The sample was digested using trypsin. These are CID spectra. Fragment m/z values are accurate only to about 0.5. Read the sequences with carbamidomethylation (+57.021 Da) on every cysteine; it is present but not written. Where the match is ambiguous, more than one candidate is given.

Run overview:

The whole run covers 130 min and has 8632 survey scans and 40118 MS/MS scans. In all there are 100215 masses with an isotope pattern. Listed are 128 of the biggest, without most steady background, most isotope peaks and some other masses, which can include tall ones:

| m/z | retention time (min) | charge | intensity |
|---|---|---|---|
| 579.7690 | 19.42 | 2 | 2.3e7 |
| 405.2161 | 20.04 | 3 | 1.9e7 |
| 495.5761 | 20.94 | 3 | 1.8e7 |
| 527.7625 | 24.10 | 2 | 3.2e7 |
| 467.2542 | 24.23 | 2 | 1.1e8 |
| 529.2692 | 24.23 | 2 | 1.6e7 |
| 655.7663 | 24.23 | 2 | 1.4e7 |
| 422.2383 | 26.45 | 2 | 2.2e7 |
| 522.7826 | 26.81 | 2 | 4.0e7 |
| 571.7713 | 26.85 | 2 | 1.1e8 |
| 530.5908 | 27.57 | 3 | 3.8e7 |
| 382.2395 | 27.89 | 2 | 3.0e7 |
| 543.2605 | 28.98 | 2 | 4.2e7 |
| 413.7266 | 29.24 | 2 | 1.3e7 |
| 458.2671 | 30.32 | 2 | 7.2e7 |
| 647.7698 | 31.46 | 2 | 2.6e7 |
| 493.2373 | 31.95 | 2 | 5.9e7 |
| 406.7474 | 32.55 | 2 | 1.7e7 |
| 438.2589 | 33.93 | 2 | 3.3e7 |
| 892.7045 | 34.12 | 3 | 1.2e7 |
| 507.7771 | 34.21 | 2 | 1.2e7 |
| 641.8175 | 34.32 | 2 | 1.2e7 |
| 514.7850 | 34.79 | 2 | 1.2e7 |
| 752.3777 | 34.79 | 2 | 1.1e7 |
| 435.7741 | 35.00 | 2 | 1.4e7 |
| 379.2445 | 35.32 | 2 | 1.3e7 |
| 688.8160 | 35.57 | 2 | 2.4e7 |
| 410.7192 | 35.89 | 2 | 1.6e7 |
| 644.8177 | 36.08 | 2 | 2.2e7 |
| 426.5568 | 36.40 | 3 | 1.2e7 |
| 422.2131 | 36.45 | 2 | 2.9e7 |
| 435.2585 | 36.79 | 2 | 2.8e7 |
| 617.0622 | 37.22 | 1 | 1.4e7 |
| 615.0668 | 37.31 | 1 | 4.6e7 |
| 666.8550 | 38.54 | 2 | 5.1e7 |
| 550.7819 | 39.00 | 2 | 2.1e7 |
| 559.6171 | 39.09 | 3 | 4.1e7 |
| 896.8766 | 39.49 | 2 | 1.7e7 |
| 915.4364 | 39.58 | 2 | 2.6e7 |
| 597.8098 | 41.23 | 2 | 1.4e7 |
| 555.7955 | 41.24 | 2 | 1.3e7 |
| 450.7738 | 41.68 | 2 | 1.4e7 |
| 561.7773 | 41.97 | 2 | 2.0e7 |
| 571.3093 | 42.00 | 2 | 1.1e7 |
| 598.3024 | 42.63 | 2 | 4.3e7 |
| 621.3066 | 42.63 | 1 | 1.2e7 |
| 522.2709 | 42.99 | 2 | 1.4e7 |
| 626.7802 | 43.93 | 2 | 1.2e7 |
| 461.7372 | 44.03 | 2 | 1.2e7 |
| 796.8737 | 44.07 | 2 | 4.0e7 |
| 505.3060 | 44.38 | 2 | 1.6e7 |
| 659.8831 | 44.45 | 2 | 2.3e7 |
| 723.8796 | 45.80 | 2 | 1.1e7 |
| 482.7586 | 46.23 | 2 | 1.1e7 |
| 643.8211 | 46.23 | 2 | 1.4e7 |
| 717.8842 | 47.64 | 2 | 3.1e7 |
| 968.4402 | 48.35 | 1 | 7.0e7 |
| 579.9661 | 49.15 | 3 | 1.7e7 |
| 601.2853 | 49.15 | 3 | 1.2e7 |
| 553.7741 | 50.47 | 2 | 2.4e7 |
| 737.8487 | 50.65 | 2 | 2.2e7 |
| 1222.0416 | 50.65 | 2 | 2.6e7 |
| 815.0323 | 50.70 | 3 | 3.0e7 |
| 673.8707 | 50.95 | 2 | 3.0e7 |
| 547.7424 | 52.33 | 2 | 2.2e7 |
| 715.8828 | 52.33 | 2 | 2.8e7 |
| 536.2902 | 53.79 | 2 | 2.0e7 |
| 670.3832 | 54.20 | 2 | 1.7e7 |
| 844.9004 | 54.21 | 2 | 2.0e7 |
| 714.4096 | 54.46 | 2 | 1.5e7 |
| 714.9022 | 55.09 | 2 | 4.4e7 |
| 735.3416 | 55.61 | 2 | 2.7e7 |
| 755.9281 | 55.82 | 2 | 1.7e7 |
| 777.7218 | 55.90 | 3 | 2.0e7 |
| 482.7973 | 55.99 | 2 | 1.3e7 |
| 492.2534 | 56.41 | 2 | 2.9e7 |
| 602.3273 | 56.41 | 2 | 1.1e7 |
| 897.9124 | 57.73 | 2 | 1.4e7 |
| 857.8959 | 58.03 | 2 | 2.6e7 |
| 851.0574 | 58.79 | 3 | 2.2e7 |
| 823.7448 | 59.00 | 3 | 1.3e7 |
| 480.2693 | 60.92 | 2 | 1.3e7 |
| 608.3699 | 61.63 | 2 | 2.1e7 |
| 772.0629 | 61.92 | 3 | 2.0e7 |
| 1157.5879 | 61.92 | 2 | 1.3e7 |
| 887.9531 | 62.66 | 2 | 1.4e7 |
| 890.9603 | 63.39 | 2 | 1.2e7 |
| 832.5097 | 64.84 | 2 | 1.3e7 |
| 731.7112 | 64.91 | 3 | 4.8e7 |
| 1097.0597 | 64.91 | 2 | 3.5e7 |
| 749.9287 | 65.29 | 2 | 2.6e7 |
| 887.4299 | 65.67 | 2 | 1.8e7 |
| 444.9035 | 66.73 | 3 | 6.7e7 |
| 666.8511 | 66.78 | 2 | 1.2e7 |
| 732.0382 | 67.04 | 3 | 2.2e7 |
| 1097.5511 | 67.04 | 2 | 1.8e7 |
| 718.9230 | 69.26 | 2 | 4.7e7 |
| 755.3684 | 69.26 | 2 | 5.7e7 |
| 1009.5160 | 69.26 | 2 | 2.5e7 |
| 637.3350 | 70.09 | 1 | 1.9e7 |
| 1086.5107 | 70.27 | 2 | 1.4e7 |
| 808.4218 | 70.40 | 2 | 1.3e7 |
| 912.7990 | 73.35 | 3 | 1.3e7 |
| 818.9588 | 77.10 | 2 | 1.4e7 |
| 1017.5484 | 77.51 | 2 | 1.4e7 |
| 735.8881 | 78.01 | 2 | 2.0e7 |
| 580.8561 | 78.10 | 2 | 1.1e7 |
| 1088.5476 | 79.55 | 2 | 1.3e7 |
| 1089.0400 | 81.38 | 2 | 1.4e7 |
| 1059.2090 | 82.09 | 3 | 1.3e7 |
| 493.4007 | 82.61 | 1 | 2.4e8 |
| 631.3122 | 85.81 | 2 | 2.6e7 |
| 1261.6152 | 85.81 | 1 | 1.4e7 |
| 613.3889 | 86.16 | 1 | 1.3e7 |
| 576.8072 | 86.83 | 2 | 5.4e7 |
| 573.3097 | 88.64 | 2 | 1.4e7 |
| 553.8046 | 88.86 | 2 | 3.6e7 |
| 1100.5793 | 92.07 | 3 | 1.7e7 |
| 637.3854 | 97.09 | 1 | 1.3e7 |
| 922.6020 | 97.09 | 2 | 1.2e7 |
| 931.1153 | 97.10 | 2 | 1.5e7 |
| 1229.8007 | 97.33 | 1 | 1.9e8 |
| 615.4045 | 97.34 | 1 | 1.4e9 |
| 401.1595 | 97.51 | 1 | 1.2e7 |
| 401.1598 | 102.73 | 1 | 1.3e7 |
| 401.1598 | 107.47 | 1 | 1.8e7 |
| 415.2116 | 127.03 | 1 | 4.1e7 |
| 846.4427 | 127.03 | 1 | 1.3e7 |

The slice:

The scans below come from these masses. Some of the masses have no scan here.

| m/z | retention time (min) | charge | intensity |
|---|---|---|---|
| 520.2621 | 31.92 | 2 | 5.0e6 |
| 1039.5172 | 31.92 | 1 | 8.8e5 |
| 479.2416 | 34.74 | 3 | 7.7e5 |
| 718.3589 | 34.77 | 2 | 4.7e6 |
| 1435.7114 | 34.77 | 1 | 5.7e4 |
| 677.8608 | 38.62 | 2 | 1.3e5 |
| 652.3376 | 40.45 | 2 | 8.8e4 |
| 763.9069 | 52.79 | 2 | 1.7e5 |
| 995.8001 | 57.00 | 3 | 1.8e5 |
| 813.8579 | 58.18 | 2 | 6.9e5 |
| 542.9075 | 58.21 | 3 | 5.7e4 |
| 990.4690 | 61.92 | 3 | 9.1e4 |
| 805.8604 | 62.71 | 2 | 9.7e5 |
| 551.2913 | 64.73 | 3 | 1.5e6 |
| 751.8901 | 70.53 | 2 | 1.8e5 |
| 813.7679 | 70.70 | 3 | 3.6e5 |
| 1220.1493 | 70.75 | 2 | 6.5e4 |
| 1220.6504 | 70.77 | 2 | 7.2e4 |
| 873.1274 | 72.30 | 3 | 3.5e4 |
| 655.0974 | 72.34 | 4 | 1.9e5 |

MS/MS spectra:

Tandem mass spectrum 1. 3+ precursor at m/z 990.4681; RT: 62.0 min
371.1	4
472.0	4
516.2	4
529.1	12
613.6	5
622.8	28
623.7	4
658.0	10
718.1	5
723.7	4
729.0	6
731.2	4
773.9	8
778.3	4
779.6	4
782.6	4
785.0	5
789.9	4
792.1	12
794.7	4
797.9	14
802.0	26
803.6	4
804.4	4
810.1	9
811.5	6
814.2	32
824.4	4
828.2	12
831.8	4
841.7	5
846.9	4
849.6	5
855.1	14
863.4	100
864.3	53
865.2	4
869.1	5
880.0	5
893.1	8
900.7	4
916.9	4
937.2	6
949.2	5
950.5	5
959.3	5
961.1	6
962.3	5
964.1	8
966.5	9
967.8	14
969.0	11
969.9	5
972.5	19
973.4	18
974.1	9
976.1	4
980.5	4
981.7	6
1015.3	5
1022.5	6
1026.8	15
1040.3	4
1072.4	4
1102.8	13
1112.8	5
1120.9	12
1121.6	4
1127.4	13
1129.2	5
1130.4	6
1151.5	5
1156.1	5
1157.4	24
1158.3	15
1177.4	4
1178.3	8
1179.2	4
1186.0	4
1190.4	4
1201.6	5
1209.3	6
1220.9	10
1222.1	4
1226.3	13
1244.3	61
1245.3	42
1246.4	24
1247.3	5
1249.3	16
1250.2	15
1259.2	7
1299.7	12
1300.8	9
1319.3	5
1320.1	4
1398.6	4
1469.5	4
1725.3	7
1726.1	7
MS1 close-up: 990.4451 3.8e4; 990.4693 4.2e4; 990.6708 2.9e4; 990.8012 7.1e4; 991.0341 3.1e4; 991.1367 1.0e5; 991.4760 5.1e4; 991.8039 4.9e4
Sequence: GAMDPSNYYAHGYQAVPGYVVAEGTPVR (confidence 90%)
Peak assignments: 371.1 -> y3 | 529.1 -> y5 | 622.8 -> y12 2+ | 658.0 -> y19 3+ or y6 | 778.3 -> b14 2+ | 814.2 -> b15 2+ | 863.4 -> b16 2+ | 950.5 -> y18 2+ | 1120.9 -> b21 2+ | 1220.9 -> b23 2+ | 1244.3 -> y12 | 1245.3 -> y12 isotope | 1249.3 -> b24 2+ or y23 2+

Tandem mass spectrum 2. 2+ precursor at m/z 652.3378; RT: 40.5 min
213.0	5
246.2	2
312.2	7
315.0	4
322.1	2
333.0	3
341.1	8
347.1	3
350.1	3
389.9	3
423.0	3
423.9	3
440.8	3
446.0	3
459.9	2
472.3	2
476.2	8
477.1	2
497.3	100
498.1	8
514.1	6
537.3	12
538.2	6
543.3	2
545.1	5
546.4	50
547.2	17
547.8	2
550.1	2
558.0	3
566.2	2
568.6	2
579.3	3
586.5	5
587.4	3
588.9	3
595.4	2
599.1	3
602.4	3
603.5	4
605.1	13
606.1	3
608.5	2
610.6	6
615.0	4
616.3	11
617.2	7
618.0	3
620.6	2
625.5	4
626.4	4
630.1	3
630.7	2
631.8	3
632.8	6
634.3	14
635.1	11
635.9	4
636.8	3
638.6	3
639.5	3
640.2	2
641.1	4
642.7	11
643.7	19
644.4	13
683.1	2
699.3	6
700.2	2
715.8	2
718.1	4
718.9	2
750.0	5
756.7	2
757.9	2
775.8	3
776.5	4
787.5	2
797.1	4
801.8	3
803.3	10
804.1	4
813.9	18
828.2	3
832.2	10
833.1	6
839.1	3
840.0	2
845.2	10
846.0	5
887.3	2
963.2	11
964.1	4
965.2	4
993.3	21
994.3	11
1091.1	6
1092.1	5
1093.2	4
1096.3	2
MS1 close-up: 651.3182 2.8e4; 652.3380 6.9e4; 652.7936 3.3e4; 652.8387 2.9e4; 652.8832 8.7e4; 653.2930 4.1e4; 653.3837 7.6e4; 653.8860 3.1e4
Sequence: VIQMNIEETAR (confidence 99%)
Peak assignments: 213.0 -> b2 | 341.1 -> b3 | 347.1 -> y3 | 476.2 -> y4 | 477.1 -> y4 isotope | 537.3 -> y9-H2O 2+ | 546.4 -> y9 2+ | 605.1 -> y5 | 606.1 -> y5 isotope | 699.3 -> b6 | 718.1 -> y6 | 828.2 -> b7 | 832.2 -> y7 | 833.1 -> y7 isotope | 963.2 -> y8 | 964.1 -> y8 isotope

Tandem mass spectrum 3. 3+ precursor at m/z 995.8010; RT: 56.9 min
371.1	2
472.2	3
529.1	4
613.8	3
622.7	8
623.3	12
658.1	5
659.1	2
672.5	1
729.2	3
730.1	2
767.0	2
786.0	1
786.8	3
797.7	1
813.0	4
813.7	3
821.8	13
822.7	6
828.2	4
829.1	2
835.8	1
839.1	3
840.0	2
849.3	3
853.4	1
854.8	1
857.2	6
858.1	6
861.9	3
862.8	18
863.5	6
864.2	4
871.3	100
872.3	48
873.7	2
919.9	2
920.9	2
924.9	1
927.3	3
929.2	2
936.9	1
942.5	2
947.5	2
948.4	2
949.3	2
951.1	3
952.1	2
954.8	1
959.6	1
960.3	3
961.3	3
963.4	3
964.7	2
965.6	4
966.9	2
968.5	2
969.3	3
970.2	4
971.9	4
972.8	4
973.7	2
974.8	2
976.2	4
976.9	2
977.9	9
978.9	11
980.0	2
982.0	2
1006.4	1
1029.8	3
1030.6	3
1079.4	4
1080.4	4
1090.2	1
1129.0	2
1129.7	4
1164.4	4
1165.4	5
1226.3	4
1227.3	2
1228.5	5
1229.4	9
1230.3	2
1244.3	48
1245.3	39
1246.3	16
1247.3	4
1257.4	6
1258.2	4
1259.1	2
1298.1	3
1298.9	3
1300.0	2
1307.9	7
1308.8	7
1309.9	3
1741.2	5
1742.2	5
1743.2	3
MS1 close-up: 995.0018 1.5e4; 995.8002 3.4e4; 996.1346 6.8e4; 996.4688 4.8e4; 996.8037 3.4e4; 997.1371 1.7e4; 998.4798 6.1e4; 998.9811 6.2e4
Against scan 1, the neutral mass is about 16.00 Da heavier. The peaks in common include that scan's y3, y5, y12 and y12 2+. Moved by the same mass, divided by the ion's charge: scan 1's b15 2+ to 821.8, b16 2+ to 871.3, b21 2+ to 1129.0, b23 2+ to 1229.4.
Sequence: GAM[+15.9949]DPSNYYAHGYQAVPGYVVAEGTPVR (confidence 99%)
Peak assignments: 371.1 -> y3 | 472.2 -> y4 | 529.1 -> y5 | 623.3 -> y12 2+ | 658.1 -> y6 | 659.1 -> y6 isotope | 729.2 -> y7 | 730.1 -> y7 isotope | 821.8 -> b15 2+ | 828.2 -> y8 | 829.1 -> y8 isotope | 862.8 -> b16-NH3 2+ or b16-H2O 2+ | 871.3 -> b16 2+ | 927.3 -> y9 | 1029.8 -> b19 2+ | 1079.4 -> b20 2+ | 1129.0 -> b21 2+ | 1164.4 -> b22 2+ | 1229.4 -> b23 2+ | 1244.3 -> y12 | 1245.3 -> y12 isotope | 1257.4 -> b24 2+ | 1298.1 -> y24 2+ | 1307.9 -> b25 2+

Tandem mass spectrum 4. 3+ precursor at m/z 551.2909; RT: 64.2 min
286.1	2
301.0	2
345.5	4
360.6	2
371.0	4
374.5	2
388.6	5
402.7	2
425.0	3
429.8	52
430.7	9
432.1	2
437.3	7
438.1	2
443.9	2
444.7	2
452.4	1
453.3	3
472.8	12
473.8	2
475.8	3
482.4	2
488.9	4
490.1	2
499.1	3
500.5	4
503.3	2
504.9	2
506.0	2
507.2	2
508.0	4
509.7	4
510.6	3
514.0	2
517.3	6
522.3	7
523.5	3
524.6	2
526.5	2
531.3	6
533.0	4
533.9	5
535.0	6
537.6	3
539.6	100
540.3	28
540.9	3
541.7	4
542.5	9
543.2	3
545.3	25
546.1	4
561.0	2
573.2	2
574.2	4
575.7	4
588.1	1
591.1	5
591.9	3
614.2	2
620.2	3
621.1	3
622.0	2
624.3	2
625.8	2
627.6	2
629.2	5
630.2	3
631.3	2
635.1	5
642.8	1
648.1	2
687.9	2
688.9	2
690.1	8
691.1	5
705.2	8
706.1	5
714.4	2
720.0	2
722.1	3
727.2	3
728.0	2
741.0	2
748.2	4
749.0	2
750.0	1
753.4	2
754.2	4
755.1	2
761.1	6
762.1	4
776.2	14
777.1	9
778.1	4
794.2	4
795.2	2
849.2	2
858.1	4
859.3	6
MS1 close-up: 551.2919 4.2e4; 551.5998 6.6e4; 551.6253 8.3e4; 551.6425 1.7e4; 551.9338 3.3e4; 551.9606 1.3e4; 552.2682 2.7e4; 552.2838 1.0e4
Sequence: no reliable match

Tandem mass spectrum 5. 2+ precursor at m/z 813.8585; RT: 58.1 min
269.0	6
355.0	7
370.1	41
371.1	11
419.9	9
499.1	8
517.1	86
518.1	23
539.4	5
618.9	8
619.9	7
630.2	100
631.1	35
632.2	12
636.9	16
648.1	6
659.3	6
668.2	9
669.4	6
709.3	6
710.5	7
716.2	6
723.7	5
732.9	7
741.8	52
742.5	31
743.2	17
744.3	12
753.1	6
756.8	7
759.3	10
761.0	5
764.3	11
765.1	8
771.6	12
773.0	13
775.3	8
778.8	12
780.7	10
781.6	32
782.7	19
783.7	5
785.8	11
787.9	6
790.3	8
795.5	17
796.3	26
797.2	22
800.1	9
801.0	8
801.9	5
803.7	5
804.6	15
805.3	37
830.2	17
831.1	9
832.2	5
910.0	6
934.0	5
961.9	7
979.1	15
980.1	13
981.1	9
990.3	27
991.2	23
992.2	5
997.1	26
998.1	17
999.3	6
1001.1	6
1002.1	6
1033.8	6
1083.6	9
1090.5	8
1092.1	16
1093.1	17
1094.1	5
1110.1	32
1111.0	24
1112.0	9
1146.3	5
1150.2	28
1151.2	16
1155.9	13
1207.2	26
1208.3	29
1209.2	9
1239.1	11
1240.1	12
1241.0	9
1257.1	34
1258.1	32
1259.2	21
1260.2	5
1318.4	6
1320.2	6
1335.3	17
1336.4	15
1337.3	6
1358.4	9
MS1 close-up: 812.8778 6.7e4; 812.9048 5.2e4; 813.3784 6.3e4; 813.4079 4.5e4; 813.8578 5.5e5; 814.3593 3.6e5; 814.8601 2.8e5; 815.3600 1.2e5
Sequence: GSM[+15.9949]QGCCSILFTLH (confidence 99%)
Peak assignments: 269.0 -> y2 | 370.1 -> y3 | 371.1 -> y3 isotope | 419.9 -> b4 | 499.1 -> y4-H2O | 517.1 -> y4 | 518.1 -> y4 isotope | 618.9 -> b6-H2O | 630.2 -> y5 | 631.1 -> y5 isotope | 636.9 -> b6 | 668.2 -> y11 2+ | 741.8 -> y12 2+ | 743.2 -> y6 | 804.6 -> parent-H2O 2+ | 830.2 -> y7 | 831.1 -> y7 isotope | 979.1 -> b9-H2O | 990.3 -> y8 | 997.1 -> b9 | 998.1 -> b9 isotope | 1092.1 -> b10-H2O | 1093.1 -> b10-NH3 | 1094.1 -> b10-NH3 isotope | 1110.1 -> b10 | 1111.0 -> b10 isotope | 1150.2 -> y9 | 1151.2 -> y9 isotope | 1207.2 -> y10 | 1239.1 -> b11-H2O | 1240.1 -> b11-NH3 | 1241.0 -> b11-NH3 isotope | 1257.1 -> b11 | 1258.1 -> b11 isotope | 1318.4 -> y11-NH3 | 1335.3 -> y11 | 1336.4 -> y11 isotope | 1358.4 -> b12

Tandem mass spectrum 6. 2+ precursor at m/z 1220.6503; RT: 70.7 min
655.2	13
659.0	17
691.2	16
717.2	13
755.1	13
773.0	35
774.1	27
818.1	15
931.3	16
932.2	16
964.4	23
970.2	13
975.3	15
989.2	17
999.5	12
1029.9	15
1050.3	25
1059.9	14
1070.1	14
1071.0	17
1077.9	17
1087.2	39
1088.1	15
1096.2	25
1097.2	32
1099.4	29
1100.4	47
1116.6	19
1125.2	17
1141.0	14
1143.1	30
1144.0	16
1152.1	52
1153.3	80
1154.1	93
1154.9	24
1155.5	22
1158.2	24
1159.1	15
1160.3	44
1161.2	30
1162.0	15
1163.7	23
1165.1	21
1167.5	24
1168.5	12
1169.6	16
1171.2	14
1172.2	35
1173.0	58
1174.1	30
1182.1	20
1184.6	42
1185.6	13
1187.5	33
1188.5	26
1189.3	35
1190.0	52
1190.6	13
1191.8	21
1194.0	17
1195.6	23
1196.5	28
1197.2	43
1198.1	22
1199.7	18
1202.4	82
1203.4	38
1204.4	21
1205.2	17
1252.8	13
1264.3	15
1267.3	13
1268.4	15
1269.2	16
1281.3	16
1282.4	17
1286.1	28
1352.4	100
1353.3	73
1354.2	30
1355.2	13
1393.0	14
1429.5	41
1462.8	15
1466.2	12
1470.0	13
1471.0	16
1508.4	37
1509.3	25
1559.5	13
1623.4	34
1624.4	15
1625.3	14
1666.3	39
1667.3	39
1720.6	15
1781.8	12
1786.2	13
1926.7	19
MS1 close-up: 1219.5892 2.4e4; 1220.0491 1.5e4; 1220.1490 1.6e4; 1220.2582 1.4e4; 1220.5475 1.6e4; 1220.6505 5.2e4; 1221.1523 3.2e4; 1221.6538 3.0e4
Sequence: no peptide assigned

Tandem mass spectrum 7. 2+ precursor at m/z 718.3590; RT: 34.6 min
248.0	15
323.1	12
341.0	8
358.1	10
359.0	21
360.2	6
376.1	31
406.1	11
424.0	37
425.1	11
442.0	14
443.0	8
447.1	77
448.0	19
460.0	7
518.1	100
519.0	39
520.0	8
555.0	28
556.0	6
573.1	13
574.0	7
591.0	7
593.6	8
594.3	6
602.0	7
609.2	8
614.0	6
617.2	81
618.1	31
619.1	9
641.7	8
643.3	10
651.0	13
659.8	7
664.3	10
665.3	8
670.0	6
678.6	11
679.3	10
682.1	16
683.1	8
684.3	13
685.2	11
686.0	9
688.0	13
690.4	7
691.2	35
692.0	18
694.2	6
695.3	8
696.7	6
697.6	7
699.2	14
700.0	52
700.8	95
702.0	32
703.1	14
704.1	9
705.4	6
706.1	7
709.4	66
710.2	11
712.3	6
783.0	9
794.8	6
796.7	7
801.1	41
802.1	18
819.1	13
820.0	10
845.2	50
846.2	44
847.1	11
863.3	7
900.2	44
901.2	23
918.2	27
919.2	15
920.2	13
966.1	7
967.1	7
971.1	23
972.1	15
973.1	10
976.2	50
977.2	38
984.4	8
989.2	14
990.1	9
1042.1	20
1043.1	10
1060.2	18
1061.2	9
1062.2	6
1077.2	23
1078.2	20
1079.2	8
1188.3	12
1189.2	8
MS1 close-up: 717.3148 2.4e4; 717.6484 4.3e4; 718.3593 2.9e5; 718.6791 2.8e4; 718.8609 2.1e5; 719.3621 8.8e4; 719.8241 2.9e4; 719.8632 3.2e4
Sequence: EAGTTMEVVAAQTK (confidence 99%)
Peak assignments: 248.0 -> y2 | 341.0 -> b4-H2O | 358.1 -> y3-H2O | 359.0 -> b4 | 360.2 -> b4 isotope | 376.1 -> y3 | 442.0 -> b5-H2O | 447.1 -> y4 | 448.0 -> y4 isotope | 460.0 -> b5 | 518.1 -> y5 | 519.0 -> y5 isotope | 573.1 -> b6-H2O | 591.0 -> b6 | 617.2 -> y6 | 618.1 -> y6 isotope | 699.2 -> y7-NH3 | 709.4 -> parent-H2O 2+ | 801.1 -> b8-H2O | 802.1 -> b8-H2O isotope | 819.1 -> b8 | 845.2 -> y8 | 918.2 -> b9 | 919.2 -> b9 isotope | 976.2 -> y9 | 977.2 -> y9 isotope | 989.2 -> b10 | 990.1 -> b10 isotope | 1060.2 -> b11 | 1061.2 -> b11 isotope | 1188.3 -> b12 | 1189.2 -> b12 isotope

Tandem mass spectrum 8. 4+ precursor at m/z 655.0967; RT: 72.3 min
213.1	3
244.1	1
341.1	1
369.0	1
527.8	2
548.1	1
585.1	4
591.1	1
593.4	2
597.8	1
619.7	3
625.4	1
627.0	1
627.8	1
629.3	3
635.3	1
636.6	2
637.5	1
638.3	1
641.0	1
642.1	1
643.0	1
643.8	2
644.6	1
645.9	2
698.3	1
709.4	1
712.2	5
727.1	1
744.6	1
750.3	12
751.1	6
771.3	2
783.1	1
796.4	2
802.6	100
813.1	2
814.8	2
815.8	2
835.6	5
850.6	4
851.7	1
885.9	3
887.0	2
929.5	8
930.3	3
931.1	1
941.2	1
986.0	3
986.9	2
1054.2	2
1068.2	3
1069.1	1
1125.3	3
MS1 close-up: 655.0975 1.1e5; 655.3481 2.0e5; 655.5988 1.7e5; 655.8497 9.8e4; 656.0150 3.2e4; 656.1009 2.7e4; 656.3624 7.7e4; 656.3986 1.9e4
Sequence: LVGVDYLSAASYEHLSPSHLAFLK (confidence 99%)
Peak assignments: 213.1 -> b2 | 629.3 -> b6-H2O | 712.2 -> y19 3+ | 750.3 -> y20 3+ | 802.6 -> y22 3+ | 814.8 -> y14 2+ | 835.6 -> y23 3+ | 850.6 -> y15 2+ | 885.9 -> y16 2+ | 929.5 -> y17 2+ | 986.0 -> y18 2+ | 1125.3 -> y20 2+

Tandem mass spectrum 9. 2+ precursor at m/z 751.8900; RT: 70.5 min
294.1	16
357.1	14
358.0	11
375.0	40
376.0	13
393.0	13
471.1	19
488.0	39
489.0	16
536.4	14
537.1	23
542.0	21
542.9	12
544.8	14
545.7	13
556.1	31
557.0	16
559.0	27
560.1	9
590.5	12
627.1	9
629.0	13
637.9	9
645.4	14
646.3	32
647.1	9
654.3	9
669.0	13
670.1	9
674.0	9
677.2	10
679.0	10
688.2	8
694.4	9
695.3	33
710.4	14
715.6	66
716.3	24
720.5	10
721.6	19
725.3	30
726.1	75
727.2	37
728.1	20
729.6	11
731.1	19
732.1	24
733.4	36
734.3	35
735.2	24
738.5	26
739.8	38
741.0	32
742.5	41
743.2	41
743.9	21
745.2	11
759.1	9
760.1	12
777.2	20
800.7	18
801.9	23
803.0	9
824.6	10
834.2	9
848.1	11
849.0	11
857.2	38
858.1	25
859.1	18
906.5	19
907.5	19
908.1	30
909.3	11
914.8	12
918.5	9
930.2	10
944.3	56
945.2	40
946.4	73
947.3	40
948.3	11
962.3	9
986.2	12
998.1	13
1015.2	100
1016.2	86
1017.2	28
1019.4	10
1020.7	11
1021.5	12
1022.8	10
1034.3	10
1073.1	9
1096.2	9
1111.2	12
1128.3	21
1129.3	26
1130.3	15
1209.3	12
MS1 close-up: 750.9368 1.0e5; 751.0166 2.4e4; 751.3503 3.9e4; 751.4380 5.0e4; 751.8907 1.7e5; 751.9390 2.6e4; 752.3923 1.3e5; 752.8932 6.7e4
Sequence: NPYIASMGIYVFK (confidence 99%)
Peak assignments: 294.1 -> y2 | 357.1 -> b3-H2O | 375.0 -> b3 | 376.0 -> b3 isotope | 393.0 -> y3 | 471.1 -> b4-NH3 | 488.0 -> b4 | 489.0 -> b4 isotope | 542.0 -> b5-NH3 | 556.1 -> y4 | 559.0 -> b5 | 560.1 -> b5 isotope | 646.3 -> y11 2+ or b6 | 669.0 -> y5 | 726.1 -> y6 | 727.2 -> y6 isotope | 742.5 -> parent-H2O 2+ | 759.1 -> b7-H2O | 760.1 -> b7-NH3 | 777.2 -> b7 | 834.2 -> b8 | 857.2 -> y7 | 858.1 -> y7 isotope | 944.3 -> y8 | 945.2 -> y8 isotope | 1015.2 -> y9 | 1128.3 -> y10 | 1209.3 -> b11

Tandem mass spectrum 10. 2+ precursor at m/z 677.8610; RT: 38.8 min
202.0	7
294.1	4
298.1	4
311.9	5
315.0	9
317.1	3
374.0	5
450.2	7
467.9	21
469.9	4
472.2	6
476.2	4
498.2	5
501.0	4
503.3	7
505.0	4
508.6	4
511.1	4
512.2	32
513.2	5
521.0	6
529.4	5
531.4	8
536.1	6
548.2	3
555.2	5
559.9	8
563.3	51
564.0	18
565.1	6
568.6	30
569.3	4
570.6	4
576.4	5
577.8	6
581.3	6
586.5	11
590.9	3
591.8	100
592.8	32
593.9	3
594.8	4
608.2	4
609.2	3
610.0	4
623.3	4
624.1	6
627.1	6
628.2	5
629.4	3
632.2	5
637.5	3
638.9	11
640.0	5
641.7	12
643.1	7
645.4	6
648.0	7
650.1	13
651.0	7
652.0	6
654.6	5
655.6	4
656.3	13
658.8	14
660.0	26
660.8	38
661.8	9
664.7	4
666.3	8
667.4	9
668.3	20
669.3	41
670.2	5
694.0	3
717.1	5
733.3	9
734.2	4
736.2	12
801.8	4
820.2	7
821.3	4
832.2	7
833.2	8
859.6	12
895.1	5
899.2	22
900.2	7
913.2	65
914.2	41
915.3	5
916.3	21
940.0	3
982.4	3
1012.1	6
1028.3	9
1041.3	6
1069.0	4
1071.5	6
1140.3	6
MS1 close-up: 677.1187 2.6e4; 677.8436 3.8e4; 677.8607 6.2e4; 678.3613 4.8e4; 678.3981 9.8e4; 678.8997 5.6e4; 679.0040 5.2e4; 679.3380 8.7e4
Sequence: unidentified

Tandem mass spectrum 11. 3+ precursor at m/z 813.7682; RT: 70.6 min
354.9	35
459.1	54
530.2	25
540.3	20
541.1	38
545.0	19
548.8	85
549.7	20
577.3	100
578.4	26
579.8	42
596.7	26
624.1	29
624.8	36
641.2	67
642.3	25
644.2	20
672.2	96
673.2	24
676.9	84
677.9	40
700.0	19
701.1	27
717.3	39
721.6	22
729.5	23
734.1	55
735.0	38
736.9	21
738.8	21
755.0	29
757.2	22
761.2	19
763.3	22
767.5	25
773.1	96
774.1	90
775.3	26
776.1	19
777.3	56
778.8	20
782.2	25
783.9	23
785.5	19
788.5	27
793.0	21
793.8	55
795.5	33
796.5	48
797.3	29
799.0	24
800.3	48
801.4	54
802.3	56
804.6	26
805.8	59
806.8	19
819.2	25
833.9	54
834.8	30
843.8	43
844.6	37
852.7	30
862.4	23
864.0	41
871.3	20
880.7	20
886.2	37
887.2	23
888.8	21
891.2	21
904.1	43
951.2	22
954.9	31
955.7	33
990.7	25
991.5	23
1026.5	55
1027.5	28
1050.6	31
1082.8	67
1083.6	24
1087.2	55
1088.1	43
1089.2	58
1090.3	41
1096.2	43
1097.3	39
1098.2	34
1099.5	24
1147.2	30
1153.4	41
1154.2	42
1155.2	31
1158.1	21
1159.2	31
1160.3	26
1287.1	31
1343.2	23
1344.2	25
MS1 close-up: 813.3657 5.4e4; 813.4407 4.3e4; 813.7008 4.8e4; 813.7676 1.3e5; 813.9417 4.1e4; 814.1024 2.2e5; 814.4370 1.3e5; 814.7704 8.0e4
Sequence: LQVGN[+0.9840]GFVDGVAQGPLINEAAIQK (confidence 75%)
Peak assignments: 459.1 -> y4 | 530.2 -> y5 | 579.8 -> b12 2+ | 641.2 -> y12 2+ | 672.2 -> b14 2+ | 676.9 -> y13 2+ | 700.0 -> b7-NH3 | 755.0 -> y15 2+ | 773.1 -> y7 | 777.3 -> b16 2+ | 833.9 -> b17 2+ | 886.2 -> y8 | 887.2 -> y8 isotope | 891.2 -> b18 2+ | 955.7 -> b19 2+ | 990.7 -> b20 2+ | 1026.5 -> b21 2+ | 1082.8 -> b22 2+ | 1087.2 -> b11 | 1088.1 -> b11 isotope | 1096.2 -> y10 | 1099.5 -> y22 2+ | 1147.2 -> b23 2+ | 1153.4 -> y11

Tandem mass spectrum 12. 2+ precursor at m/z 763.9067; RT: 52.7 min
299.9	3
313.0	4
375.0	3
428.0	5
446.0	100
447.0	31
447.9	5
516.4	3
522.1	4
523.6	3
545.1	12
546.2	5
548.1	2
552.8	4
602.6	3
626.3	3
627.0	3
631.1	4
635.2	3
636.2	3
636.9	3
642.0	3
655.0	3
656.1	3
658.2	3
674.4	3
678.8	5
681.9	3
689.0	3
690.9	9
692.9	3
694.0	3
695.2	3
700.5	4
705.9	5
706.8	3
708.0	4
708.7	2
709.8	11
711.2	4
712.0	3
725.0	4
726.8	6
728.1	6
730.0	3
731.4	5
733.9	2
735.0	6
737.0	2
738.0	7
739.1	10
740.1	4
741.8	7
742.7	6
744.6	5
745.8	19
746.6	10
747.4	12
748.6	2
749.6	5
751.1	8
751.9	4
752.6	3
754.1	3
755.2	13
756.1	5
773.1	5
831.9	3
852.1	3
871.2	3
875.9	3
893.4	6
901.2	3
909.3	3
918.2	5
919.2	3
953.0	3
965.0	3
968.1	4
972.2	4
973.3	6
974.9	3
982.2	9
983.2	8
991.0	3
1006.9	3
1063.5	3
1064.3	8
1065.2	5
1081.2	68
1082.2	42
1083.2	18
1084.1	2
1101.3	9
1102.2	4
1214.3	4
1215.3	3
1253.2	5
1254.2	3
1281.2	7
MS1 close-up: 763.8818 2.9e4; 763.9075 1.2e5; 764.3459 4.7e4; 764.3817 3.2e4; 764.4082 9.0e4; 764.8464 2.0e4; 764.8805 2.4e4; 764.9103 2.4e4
Sequence: VNVIEAQDLVPSDK (confidence 99%)
Peak assignments: 313.0 -> b3 | 428.0 -> y4-H2O | 446.0 -> y4 | 447.0 -> y4 isotope | 545.1 -> y5 | 546.2 -> y5 isotope | 658.2 -> y6 | 773.1 -> y7 | 901.2 -> y8 | 982.2 -> b9 | 1064.3 -> b10-NH3 | 1065.2 -> b10-NH3 isotope | 1081.2 -> b10 | 1082.2 -> b10 isotope | 1101.3 -> y10 | 1102.2 -> y10 isotope | 1214.3 -> y11 | 1215.3 -> y11 isotope

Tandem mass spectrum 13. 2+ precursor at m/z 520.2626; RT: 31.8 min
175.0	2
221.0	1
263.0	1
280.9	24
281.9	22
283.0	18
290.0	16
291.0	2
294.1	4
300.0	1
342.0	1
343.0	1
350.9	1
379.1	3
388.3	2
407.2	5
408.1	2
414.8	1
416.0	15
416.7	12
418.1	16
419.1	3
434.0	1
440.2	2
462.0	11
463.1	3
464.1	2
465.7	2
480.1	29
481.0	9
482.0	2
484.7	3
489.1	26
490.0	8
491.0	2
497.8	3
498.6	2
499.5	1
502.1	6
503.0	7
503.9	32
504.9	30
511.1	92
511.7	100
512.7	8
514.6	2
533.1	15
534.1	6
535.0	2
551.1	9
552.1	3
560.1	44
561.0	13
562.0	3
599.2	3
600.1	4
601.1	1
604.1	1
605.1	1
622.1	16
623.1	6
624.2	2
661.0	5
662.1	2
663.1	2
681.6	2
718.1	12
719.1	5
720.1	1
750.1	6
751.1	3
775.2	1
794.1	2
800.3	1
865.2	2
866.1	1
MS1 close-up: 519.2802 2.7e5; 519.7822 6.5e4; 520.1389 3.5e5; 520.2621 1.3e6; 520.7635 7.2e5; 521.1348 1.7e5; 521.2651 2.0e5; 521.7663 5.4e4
Sequence: [-17.0265]-QPLGTAAQDR (confidence 99%)
Peak assignments: 280.9 -> y5 2+ | 290.0 -> y2 | 294.1 -> a3 | 379.1 -> b4 | 416.0 -> y8 2+ | 418.1 -> y3 | 419.1 -> y3 isotope | 462.0 -> b5-H2O | 480.1 -> b5 | 481.0 -> b5 isotope | 489.1 -> y4 | 490.0 -> y4 isotope | 511.1 -> parent-H2O 2+ | 533.1 -> b6-H2O | 551.1 -> b6 | 552.1 -> b6 isotope | 560.1 -> y5 | 561.0 -> y5 isotope | 622.1 -> b7 | 623.1 -> b7 isotope | 718.1 -> y7 | 719.1 -> y7 isotope | 750.1 -> b8 | 751.1 -> b8 isotope

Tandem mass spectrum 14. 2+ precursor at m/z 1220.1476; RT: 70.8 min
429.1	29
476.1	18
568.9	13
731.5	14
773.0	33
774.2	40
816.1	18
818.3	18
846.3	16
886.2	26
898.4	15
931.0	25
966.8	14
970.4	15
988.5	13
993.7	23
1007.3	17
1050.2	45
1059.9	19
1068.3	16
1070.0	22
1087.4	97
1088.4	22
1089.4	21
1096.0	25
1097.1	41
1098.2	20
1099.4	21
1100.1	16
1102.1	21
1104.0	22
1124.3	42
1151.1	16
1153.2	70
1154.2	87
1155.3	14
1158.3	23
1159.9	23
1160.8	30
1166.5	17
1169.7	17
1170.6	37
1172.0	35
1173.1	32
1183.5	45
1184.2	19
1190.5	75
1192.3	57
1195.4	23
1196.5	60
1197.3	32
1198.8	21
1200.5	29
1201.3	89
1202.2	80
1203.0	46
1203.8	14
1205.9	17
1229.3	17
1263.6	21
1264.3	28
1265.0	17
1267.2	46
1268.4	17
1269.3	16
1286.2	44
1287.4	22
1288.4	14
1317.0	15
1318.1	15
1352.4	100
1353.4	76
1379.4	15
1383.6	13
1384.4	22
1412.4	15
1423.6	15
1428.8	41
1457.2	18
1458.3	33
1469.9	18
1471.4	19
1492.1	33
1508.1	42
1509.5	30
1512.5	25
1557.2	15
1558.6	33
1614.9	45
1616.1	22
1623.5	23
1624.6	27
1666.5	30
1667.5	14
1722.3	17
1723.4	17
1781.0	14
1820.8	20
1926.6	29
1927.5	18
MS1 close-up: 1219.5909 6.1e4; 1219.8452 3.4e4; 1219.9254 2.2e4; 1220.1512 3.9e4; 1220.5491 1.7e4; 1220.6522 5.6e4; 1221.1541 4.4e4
Sequence: LQVGN[+0.9840]GFVDGVAQGPLINEAAIQK (confidence 95%)
Peak assignments: 773.0 -> y7 | 816.1 -> b8 | 886.2 -> y8 | 931.0 -> b9 | 1050.2 -> y21 2+ | 1087.4 -> b11 | 1088.4 -> b11 isotope | 1099.4 -> y22 2+ | 1153.2 -> y11 | 1158.3 -> b12 | 1264.3 -> y12-NH3 | 1286.2 -> b13 | 1287.4 -> b13 isotope | 1352.4 -> y13 | 1353.4 -> y13 isotope | 1623.5 -> y16 | 1624.6 -> y16 isotope | 1666.5 -> b17 | 1667.5 -> b17 isotope | 1926.6 -> y19 | 1927.5 -> y19 isotope

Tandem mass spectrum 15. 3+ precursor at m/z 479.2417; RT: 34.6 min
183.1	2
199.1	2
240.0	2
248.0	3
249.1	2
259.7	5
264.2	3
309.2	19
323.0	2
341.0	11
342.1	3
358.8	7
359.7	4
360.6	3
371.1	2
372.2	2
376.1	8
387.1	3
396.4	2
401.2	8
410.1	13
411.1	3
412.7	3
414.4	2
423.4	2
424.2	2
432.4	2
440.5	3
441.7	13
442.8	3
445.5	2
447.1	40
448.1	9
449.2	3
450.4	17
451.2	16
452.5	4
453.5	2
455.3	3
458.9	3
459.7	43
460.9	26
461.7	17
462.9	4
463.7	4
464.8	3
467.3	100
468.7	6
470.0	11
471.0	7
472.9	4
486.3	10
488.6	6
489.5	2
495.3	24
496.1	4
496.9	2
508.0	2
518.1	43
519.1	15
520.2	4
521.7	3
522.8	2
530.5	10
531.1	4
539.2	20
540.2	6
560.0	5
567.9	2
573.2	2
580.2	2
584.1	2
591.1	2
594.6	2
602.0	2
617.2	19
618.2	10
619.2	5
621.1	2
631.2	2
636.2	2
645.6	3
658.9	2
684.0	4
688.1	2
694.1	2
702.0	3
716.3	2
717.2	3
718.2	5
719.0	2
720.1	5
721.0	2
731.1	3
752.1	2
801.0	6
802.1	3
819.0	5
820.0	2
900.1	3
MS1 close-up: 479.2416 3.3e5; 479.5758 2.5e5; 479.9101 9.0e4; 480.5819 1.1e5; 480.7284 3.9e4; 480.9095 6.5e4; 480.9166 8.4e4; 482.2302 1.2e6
Same neutral mass as scan 7, at another charge and at about the same time. The peaks in common include scan 7's b6, y2, y3, y4, y5 and y6.
Sequence: EAGTTMEVVAAQTK (confidence 99%)
Peak assignments: 248.0 -> y2 | 309.2 -> y6 2+ | 341.0 -> b4-H2O | 376.1 -> y3 | 410.1 -> b8 2+ | 447.1 -> y4 | 448.1 -> y4 isotope | 459.7 -> b9 2+ | 486.3 -> b10-H2O 2+ | 495.3 -> b10 2+ | 518.1 -> y5 | 519.1 -> y5 isotope | 539.2 -> y10 2+ | 591.1 -> b6 | 617.2 -> y6 | 716.3 -> y7 | 720.1 -> b7 | 721.0 -> b7 isotope

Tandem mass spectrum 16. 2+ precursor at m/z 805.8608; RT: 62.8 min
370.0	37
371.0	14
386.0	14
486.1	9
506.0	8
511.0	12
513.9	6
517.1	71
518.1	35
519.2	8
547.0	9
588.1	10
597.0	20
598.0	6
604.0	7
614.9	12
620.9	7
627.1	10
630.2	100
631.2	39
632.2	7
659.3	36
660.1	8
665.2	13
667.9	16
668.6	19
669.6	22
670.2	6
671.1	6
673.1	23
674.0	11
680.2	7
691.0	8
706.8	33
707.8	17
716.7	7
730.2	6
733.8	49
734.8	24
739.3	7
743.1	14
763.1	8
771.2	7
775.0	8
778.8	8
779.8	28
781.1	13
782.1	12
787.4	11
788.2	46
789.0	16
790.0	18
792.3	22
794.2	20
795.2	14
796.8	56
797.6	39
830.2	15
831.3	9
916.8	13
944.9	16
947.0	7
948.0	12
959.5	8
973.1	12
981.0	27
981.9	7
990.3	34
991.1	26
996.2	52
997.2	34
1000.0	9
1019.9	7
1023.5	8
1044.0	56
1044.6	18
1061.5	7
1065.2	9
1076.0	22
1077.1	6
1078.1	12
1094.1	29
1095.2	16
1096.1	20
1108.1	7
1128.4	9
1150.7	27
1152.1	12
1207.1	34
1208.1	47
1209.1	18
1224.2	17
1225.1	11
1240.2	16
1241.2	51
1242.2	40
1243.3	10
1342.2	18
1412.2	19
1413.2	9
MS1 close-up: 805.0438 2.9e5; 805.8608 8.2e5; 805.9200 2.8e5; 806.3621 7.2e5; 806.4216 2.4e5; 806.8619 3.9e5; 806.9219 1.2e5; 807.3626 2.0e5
Against scan 5, the neutral mass is about 16.00 Da lighter. The peaks in common include scan 5's y3, y4, y5, y6, y7, y8 and y10. Shifted by that mass, divided by the ion's charge: that scan's b6 to 620.9, b10 to 1094.1, b11 to 1241.2, b12 to 1342.2, y12 2+ to 733.8.
Sequence: GSMQGCCSILFTLH (confidence 99%)
Peak assignments: 370.0 -> y3 | 386.0 -> b4-H2O | 517.1 -> y4 | 604.0 -> b6-NH3 | 620.9 -> b6 | 630.2 -> y5 | 631.2 -> y5 isotope | 733.8 -> y12 2+ | 743.1 -> y6 | 763.1 -> b7-H2O | 781.1 -> b7 | 796.8 -> parent-H2O 2+ | 830.2 -> y7 | 831.3 -> y7 isotope | 990.3 -> y8 | 1094.1 -> b10 | 1095.2 -> b10 isotope | 1207.1 -> y10 | 1224.2 -> b11-NH3 | 1225.1 -> b11-NH3 isotope | 1241.2 -> b11 | 1242.2 -> b11 isotope | 1342.2 -> b12

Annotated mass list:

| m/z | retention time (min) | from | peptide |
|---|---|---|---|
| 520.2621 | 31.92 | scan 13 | [-17.0265]-QPLGTAAQDR |
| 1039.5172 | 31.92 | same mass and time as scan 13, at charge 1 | [-17.0265]-QPLGTAAQDR |
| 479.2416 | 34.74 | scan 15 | EAGTTMEVVAAQTK |
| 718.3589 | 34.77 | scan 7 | EAGTTMEVVAAQTK |
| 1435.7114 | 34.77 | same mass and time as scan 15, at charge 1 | EAGTTMEVVAAQTK |
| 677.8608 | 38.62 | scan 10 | unlabelled |
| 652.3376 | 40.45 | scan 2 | VIQMNIEETAR |
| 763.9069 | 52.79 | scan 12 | VNVIEAQDLVPSDK |
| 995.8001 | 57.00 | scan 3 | GAM[+15.9949]DPSNYYAHGYQAVPGYVVAEGTPVR |
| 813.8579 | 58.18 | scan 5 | GSM[+15.9949]QGCCSILFTLH |
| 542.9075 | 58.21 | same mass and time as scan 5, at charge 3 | GSM[+15.9949]QGCCSILFTLH |
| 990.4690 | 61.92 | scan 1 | GAMDPSNYYAHGYQAVPGYVVAEGTPVR |
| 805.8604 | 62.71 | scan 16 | GSMQGCCSILFTLH |
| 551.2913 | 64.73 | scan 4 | unlabelled |
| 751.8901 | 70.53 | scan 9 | NPYIASMGIYVFK |
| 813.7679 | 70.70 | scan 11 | LQVGN[+0.9840]GFVDGVAQGPLINEAAIQK (uncertain) |
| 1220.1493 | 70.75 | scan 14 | LQVGN[+0.9840]GFVDGVAQGPLINEAAIQK |
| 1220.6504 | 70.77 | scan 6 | unlabelled |
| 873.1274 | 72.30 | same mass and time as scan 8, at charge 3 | LVGVDYLSAASYEHLSPSHLAFLK |
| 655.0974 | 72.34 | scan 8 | LVGVDYLSAASYEHLSPSHLAFLK |